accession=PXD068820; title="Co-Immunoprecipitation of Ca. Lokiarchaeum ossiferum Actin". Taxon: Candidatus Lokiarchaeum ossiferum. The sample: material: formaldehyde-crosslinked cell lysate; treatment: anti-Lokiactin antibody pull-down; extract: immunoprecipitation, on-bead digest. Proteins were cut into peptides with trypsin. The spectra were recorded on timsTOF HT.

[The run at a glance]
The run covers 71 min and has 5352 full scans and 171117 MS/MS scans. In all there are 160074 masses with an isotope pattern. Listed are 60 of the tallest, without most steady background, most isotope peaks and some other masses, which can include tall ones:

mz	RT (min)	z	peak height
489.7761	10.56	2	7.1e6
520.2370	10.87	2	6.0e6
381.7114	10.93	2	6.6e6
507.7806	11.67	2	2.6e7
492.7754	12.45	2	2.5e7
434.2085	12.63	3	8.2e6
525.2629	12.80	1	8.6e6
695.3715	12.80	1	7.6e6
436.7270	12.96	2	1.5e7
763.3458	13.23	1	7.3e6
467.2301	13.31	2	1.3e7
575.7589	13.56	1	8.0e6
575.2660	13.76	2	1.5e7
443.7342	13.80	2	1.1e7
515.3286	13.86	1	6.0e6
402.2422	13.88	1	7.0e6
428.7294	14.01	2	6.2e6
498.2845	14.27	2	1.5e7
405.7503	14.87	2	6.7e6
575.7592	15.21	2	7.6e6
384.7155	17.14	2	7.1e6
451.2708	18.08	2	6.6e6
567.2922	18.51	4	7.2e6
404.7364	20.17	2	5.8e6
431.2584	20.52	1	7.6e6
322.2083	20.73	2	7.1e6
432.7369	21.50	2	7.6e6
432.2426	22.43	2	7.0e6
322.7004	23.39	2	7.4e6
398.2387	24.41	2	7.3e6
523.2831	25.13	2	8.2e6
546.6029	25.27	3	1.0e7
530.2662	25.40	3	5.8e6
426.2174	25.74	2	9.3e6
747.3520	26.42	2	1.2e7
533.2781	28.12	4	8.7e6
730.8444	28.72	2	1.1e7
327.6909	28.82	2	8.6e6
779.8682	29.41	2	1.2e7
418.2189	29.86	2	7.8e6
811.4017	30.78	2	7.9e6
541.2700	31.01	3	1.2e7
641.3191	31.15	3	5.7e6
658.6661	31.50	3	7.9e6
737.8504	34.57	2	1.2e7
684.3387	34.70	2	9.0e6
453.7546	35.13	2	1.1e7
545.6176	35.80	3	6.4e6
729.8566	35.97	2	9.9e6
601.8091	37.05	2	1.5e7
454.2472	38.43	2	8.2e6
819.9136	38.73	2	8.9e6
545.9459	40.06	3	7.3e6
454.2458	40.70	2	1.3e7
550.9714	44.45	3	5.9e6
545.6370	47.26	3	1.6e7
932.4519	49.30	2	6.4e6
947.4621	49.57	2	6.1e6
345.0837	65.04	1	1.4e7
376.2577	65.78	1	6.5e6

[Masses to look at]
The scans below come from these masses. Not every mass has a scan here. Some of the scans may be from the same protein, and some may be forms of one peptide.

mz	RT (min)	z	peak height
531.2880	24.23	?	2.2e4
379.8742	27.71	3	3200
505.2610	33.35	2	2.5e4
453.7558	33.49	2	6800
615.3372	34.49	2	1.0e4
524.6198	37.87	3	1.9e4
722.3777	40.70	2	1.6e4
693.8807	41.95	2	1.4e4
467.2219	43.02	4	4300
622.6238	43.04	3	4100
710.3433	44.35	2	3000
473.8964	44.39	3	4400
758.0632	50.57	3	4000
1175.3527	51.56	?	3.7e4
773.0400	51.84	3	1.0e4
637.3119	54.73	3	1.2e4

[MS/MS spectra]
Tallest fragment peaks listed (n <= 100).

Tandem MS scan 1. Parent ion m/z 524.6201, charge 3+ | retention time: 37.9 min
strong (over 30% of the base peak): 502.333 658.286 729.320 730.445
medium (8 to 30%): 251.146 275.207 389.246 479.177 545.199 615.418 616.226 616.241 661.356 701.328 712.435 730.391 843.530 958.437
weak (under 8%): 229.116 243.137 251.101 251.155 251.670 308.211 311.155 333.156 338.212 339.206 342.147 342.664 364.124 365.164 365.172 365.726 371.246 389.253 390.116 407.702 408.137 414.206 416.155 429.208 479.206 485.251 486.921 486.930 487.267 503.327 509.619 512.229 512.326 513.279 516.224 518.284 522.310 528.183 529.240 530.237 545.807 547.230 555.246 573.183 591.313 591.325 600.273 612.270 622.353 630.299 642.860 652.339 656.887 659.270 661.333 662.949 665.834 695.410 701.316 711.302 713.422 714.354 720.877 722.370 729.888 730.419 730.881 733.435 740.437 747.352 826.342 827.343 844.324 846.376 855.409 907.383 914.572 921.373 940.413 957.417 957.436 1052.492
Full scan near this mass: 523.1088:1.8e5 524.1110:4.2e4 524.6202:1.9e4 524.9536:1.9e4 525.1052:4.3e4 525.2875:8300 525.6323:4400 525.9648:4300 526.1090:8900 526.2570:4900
Rank 1: IHYDEAIDIINKK
Reliability: 99%
From: Asparagine--tRNA ligase (NEF87_004514, A0ABY6I088)
Ion assignments:
229.116  int. ID
251.146  b2
251.670  y4^2+
275.207  y2
308.211  y5^2+
365.164  b6^2+
365.726  y6^2+
389.253  y3
408.137  int. YDE
414.206  b3
416.155  int. HYD
479.177  int. YDEA
486.921  y12^3+
502.333  y4
522.310  y9^2+
529.240  b4
545.199  int. HYDE
615.418  y5
652.339  y11-H2O^2+
658.286  b5
661.356  y11^2+
701.328  a6
711.302  b6-H2O
712.435  y6-H2O
713.422  y6-NH3
720.877  y12-H2O^2+
729.320  b6
729.888  y12^2+
730.445  y6
843.530  y7
914.572  y8
957.436  b8
1052.492  b9-H2O

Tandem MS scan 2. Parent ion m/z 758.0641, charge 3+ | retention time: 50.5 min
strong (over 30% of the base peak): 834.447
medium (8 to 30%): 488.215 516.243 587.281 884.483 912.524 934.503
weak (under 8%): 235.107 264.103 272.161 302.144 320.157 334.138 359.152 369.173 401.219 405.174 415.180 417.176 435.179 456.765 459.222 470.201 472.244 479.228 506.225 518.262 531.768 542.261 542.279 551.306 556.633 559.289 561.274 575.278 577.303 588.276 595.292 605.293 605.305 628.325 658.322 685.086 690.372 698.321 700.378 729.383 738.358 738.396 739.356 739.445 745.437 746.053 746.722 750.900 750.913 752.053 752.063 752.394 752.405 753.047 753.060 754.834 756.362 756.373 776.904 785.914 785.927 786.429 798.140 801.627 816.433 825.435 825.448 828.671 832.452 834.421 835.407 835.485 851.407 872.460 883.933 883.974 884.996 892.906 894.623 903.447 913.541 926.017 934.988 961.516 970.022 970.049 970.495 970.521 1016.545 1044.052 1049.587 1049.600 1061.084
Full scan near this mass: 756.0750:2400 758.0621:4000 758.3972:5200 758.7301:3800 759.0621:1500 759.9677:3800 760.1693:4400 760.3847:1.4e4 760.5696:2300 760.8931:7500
Rank 1: ADFATVPATTFTHPNIGSVGLR
Reliability: 90%
From: Dihydrolipoyl dehydrogenase (NEF87_001197, A0ABY6HN38)
Ion assignments:
272.161  int. ATV
320.157  int. FAT
334.138  b3
405.174  b4
456.765  y9^2+
488.215  b5-H2O
506.225  b5
518.262  int. PATTF
587.281  b6-H2O
605.293  b6
752.063  precursor-H2O^3+
752.394  precursor-NH3^3+
752.405  precursor-H2O^3+ iso1
776.904  y15-H2O^2+
785.914  y15^2+
825.448  y16-H2O^2+
834.421  b16-NH3^2+
834.447  y16^2+
883.974  y17^2+
912.524  y9
934.503  y18^2+
961.516  y19-NH3^2+
970.022  y19^2+
970.521  y19^2+ iso1
1049.587  y10

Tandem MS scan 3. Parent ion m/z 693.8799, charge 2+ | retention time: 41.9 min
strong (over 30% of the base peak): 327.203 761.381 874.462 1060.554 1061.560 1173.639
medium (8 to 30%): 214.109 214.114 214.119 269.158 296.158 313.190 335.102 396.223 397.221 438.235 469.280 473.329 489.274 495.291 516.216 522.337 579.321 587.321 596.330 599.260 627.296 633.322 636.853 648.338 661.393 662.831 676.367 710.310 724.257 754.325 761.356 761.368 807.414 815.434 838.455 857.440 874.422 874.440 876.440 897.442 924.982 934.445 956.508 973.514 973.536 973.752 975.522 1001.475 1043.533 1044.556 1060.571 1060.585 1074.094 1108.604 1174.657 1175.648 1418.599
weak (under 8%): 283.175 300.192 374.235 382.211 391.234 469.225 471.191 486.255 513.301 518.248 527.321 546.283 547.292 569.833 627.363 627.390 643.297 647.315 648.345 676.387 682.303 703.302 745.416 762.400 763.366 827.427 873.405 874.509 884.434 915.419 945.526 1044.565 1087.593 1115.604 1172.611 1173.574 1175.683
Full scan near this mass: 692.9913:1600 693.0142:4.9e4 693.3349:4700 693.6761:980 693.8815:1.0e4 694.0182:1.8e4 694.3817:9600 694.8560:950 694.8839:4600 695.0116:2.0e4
Rank 1: NVLSVINTGDQVK
Reliability: 99%
From: Dihydrolipoyl dehydrogenase (NEF87_001197, A0ABY6HN38)
Ion assignments:
214.119  b2
300.192  int. VLS
327.203  b3
374.235  y3
396.223  b4-H2O
489.274  y4
495.291  b5-H2O
513.301  b5
546.283  y5
587.321  y11^2+
636.853  y12^2+
761.381  y7
857.440  y8-NH3
874.462  y8
956.508  y9-NH3
973.536  y9
1043.533  y10-NH3
1060.571  y10
1173.639  y11

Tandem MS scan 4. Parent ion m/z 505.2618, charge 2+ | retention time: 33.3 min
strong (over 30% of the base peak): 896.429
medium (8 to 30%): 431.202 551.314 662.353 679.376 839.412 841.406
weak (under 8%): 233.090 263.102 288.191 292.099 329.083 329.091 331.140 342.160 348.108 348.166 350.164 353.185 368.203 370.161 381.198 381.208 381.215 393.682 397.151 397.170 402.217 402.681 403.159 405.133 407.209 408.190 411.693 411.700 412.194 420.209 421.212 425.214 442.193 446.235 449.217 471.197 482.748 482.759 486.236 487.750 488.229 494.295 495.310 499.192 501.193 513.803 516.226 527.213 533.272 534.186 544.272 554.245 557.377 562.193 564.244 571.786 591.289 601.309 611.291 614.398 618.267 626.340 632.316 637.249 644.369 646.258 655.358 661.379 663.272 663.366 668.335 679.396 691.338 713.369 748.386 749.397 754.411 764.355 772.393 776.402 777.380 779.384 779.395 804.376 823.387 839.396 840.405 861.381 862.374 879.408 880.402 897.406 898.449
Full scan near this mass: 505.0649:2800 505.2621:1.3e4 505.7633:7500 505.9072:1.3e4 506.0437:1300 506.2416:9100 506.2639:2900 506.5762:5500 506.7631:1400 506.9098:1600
Rank 1: IGC(+57.02)QGLFSK
Reliability: 99%
From: Translation initiation factor 5A (NEF87_004014, A0ABY6HZ57)
Ion assignments:
331.140  b3
381.215  y3
411.693  y7-NH3^2+
420.209  y7^2+
488.229  a5
494.295  y4
499.192  b5-NH3
516.226  b5
551.314  y5
611.291  b6-H2O
661.379  y6-H2O
662.353  y6-NH3
679.376  y6
839.412  y7
879.408  y8-NH3
896.429  y8

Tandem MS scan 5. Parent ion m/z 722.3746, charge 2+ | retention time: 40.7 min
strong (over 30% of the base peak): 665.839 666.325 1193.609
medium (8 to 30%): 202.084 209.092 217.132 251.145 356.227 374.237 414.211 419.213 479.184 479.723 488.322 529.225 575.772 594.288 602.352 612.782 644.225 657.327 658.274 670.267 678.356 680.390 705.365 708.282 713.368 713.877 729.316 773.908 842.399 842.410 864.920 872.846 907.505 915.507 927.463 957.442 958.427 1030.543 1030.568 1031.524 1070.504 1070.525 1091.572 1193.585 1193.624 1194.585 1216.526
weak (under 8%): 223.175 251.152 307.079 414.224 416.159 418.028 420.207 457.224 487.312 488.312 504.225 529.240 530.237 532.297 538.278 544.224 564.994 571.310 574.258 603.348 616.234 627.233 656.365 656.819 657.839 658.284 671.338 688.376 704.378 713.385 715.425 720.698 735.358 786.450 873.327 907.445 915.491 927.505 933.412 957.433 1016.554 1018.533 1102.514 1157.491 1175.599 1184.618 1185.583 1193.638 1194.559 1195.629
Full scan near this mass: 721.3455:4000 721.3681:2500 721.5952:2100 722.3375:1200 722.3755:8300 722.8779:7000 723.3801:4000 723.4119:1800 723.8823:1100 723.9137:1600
Relative to scan 1, the neutral mass is about 128.10 Da lighter. Recurring here: scan 1's b2, b3, b4, b5, b6 and b8. Shifted by that mass, divided by the ion's charge: scan 1's y4 to 374.237 (y3 here), y6 to 602.352 (y5 here), y7 to 715.425 (y6 here), y12^2+ to 665.839 (y11^2+ here).
Rank 1: IHYDEAIDIINK
Reliability: 99%
From: Asparagine--tRNA ligase (NEF87_004514, A0ABY6I088)
Ion assignments:
251.152  b2
356.227  y3-H2O
374.237  y3
414.211  b3
416.159  int. HYD
529.240  b4
602.352  y5
656.819  y11-H2O^2+
657.327  y11-NH3^2+
658.284  b5
665.839  y11^2+
713.368  precursor-H2O^2+
713.877  precursor-NH3^2+
715.425  y6
729.316  b6
842.399  b7
915.507  y8
957.433  b8
1030.543  y9
1070.525  b9
1175.599  y10-H2O
1193.609  y10

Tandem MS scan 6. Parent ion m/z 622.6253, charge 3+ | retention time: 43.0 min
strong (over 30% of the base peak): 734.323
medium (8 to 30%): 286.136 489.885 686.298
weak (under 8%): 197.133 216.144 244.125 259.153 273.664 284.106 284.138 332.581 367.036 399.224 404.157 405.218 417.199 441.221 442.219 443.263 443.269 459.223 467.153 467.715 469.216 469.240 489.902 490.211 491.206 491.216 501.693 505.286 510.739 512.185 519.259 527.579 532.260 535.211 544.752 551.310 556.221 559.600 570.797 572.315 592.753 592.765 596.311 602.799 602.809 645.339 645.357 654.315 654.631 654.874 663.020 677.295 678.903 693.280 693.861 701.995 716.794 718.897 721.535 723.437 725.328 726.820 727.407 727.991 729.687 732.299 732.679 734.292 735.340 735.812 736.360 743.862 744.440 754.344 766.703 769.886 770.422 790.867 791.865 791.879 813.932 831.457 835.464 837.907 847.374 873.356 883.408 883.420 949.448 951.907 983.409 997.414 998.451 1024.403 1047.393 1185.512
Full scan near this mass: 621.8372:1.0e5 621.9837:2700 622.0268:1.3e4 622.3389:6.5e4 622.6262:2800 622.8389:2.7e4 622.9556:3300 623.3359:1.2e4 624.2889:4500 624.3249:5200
Rank 1: GVEIPWGEDFGTHHER
Reliability: 90%
From: Asparagine--tRNA ligase (NEF87_004514, A0ABY6I088)
Ion assignments:
286.136  b3
399.224  b4
441.221  y3
442.219  y7^2+
491.216  y8-NH3^2+
527.579  y13^3+
592.753  y10^2+
677.295  y11-NH3^2+
725.328  y12-H2O^2+
732.299  int. PWGEDF
734.323  y12^2+
736.360  y6
790.867  y13^2+
883.420  y7
998.451  y8

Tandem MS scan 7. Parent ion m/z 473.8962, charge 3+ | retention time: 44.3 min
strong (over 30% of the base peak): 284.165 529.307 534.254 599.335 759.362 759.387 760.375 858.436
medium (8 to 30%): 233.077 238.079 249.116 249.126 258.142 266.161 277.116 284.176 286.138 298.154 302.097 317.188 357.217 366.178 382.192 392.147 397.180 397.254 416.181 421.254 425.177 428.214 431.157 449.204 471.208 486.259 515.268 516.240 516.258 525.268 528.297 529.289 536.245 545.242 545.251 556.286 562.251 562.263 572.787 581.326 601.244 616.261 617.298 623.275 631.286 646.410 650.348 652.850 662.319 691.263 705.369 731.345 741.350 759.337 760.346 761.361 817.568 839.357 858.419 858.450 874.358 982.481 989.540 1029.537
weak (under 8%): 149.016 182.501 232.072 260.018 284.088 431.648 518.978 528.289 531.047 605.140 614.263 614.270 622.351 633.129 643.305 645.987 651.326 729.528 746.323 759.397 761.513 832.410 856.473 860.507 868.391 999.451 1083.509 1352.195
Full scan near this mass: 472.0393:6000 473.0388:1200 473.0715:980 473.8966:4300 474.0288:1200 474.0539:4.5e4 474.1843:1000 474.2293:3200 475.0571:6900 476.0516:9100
Rank 1: FEDGLVC(+57.02)AMIHK
Reliability: 99%
From: Asparagine--tRNA ligase (NEF87_004514, A0ABY6I088)
Ion assignments:
249.126  a2
266.161  y2-H2O
277.116  b2
284.088  int. EDG-H2O
284.176  y2
286.138  int. DGL
302.097  int. EDG
382.192  int. MIH
392.147  b3
397.254  y3
431.157  b4-H2O
486.259  y8^2+
528.297  y4
534.254  a5
562.251  b5
599.335  y5
643.305  b6-H2O
759.362  y6
858.436  y7

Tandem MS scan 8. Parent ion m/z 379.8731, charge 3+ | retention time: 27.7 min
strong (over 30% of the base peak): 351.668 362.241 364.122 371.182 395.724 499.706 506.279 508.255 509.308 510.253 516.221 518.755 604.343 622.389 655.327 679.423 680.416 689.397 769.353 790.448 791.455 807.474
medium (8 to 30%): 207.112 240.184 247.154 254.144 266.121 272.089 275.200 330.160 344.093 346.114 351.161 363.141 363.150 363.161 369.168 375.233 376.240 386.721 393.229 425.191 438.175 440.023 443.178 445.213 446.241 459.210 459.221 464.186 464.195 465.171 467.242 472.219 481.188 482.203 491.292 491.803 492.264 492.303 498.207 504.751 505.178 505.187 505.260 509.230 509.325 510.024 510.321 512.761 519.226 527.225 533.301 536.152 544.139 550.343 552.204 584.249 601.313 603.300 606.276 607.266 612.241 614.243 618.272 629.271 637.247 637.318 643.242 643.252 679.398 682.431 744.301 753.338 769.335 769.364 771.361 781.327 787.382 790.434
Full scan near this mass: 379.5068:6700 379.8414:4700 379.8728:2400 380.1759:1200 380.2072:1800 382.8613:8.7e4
Against scan 4, this peptide measures about 128.09 Da heavier. The peaks in common include scan 4's b5. Moved by the same mass: scan 4's y3 to 509.308 (y4 here), y4 to 622.389 (y5 here), y6 to 807.474 (y7 here).
Rank 1: IGC(+57.02)QGLFSKK
Reliability: 85%
From: Translation initiation factor 5A (NEF87_004014, A0ABY6HZ57)
Ion assignments:
362.241  y3
395.724  y7-NH3^2+
446.241  int. QGLF
459.210  b4
491.292  y4-H2O
498.207  b5-H2O
509.308  y4
512.761  y9^2+
516.221  b5
622.389  y5
679.423  y6
790.448  y7-NH3
807.474  y7

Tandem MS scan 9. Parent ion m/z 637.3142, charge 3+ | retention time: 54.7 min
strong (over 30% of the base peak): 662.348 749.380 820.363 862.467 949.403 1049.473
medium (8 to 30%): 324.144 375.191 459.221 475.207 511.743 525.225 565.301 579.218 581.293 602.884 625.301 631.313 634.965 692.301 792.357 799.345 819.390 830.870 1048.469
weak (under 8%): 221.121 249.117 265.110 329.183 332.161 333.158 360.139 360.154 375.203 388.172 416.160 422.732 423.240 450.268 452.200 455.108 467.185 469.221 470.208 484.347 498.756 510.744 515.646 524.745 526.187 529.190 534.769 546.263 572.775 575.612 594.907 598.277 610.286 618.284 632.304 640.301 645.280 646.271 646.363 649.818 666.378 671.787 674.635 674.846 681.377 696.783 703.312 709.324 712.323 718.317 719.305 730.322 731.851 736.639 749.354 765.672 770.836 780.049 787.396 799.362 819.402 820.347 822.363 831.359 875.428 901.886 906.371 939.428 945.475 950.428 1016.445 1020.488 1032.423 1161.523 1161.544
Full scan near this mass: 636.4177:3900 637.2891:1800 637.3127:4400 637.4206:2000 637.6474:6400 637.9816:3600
Rank 1: DYHYIQEVLSPDFVGK
Reliability: 99%
From: Asparagine--tRNA ligase (NEF87_004514, A0ABY6I088)
Ion assignments:
360.154  int. PDF
375.191  y7^2+
416.160  b3
422.732  y8-H2O^2+
450.268  y4
459.221  int. PDFV
475.207  b7^2+
524.745  b8^2+
565.301  y5
572.775  b9-NH3^2+
579.218  b4
581.293  b9^2+
631.313  precursor-H2O^3+
662.348  y6
692.301  b5
749.380  y7
820.363  b6
862.467  y8
949.403  b7
1048.469  b8
1049.473  b8 iso1
1161.544  b9

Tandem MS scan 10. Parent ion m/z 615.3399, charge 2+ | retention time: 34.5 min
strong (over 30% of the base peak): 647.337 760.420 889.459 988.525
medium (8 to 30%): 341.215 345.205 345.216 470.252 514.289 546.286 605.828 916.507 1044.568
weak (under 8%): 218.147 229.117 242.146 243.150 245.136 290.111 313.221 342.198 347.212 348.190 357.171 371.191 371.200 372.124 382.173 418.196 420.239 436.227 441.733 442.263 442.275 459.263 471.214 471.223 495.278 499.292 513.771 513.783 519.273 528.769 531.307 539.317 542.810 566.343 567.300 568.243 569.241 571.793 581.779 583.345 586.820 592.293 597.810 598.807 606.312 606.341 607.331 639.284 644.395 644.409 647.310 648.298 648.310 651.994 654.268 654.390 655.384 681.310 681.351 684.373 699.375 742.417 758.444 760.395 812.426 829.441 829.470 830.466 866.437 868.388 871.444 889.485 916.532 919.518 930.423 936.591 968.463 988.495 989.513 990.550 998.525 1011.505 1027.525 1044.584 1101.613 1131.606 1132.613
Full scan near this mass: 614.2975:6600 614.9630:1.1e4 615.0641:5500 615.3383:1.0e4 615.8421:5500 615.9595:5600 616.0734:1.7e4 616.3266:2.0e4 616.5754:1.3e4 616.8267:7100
Rank 1: AGIVELTSNPTK
Reliability: 99%
From: DUF4303 domain-containing protein (NEF87_004559, A0ABY6I0D0)
Ion assignments:
229.117  int. VE
242.146  b3
313.221  a4
341.215  b4
345.216  y3
436.227  y8-H2O^2+
442.263  a5
459.263  y4
470.252  b5
546.286  y5
583.345  b6
606.341  precursor-H2O^2+
647.337  y6
742.417  y7-H2O
760.420  y7
871.444  y8-H2O
889.459  y8
988.525  y9
1101.613  y10

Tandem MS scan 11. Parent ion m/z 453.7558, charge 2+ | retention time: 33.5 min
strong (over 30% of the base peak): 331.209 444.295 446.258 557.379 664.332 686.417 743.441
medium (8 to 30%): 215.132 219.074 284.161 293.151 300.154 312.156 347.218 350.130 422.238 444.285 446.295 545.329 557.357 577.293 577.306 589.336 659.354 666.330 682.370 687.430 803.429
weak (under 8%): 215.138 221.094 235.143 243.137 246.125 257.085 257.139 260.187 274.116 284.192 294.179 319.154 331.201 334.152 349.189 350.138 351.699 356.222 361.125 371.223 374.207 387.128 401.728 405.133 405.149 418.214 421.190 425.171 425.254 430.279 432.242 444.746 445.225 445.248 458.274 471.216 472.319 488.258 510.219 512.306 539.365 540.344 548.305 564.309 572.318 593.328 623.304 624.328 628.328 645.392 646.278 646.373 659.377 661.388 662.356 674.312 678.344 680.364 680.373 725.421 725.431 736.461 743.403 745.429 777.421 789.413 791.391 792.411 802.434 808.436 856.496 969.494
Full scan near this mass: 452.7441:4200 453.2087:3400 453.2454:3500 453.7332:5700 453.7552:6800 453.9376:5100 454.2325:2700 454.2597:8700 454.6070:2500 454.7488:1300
Rank 1: YGEILVGR
Reliability: 99%
From: Dihydrolipoyl dehydrogenase (NEF87_001197, A0ABY6HN38)
Ion assignments:
221.094  b2
300.154  int. GEI
331.209  y3
350.138  b3
356.222  int. EIL
444.295  y4
444.746  precursor-H2O^2+
445.248  precursor-NH3^2+
540.344  y5-NH3
557.379  y5
686.417  y6
725.431  y7-H2O
743.441  y7

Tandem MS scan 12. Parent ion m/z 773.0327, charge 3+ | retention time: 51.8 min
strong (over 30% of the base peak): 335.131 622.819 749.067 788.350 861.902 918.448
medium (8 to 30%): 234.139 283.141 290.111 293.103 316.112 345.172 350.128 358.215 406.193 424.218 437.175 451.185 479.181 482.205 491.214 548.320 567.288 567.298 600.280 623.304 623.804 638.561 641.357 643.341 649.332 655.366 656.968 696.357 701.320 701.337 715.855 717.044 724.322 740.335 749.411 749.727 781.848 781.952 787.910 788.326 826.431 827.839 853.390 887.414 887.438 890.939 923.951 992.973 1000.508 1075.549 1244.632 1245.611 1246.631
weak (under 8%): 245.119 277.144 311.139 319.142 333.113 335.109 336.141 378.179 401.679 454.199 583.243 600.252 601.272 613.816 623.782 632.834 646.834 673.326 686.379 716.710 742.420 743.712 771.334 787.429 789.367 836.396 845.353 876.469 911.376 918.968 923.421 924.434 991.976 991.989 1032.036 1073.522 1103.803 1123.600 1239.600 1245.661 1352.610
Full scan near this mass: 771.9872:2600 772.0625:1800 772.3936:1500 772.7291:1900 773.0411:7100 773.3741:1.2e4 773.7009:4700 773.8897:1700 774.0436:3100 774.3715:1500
Rank 1: GNYFIYEGEPFLVSTNDHSK
Reliability: 99%
From: Translation initiation factor 5A (NEF87_004014, A0ABY6HZ57)
Ion assignments:
316.112  int. EGE
335.131  b3
358.215  int. PFL
479.181  int. YEGE
482.205  b4
583.243  y5-NH3
600.280  y5
613.816  y11-H2O^2+
622.819  y11^2+
701.320  y6
715.855  y13^2+
740.335  b6-H2O
771.334  y7-NH3
788.350  y7
853.390  y15-NH3^2+
861.902  y15^2+
887.414  y8
918.448  y16^2+
991.976  y17^2+
1000.508  y9
1073.522  y18^2+
1244.632  y11

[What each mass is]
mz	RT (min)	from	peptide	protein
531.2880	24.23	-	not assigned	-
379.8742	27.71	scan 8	IGC(+57.02)QGLFSKK	Translation initiation factor 5A (A0ABY6HZ57)
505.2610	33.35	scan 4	IGC(+57.02)QGLFSK	Translation initiation factor 5A (A0ABY6HZ57)
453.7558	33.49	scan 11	YGEILVGR	Dihydrolipoyl dehydrogenase (A0ABY6HN38)
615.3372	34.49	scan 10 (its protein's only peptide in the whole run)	AGIVELTSNPTK	DUF4303 domain-containing protein (A0ABY6I0D0) (rests on one peptide)
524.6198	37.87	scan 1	IHYDEAIDIINKK	Asparagine--tRNA ligase (A0ABY6I088)
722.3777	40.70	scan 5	IHYDEAIDIINK	Asparagine--tRNA ligase (A0ABY6I088)
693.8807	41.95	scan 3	NVLSVINTGDQVK	Dihydrolipoyl dehydrogenase (A0ABY6HN38)
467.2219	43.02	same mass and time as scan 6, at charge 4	GVEIPWGEDFGTHHER	Asparagine--tRNA ligase (A0ABY6I088)
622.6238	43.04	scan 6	GVEIPWGEDFGTHHER	Asparagine--tRNA ligase (A0ABY6I088)
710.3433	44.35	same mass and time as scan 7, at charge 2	FEDGLVC(+57.02)AMIHK	Asparagine--tRNA ligase (A0ABY6I088)
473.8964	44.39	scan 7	FEDGLVC(+57.02)AMIHK	Asparagine--tRNA ligase (A0ABY6I088)
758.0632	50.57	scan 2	ADFATVPATTFTHPNIGSVGLR	Dihydrolipoyl dehydrogenase (A0ABY6HN38)
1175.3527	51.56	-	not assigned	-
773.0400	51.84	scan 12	GNYFIYEGEPFLVSTNDHSK	Translation initiation factor 5A (A0ABY6HZ57)
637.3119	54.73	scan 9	DYHYIQEVLSPDFVGK	Asparagine--tRNA ligase (A0ABY6I088)

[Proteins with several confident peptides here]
- Scans 1, 5, 6, 7 and 9: 5 peptides of Asparagine--tRNA ligase (NEF87_004514, A0ABY6I088). These scans cover residues 6-21, 243-254 and 283-311 of its 433 residues.
- Scans 2, 3 and 11: 3 peptides of Dihydrolipoyl dehydrogenase (NEF87_001197, A0ABY6HN38). These scans cover residues 251-263, 372-393 and 401-408 of its 501 residues.
- Scans 4, 8 and 12: 3 peptides of Translation initiation factor 5A (NEF87_004014, A0ABY6HZ57). These scans cover residues 12-31 and 42-51 of its 145 residues.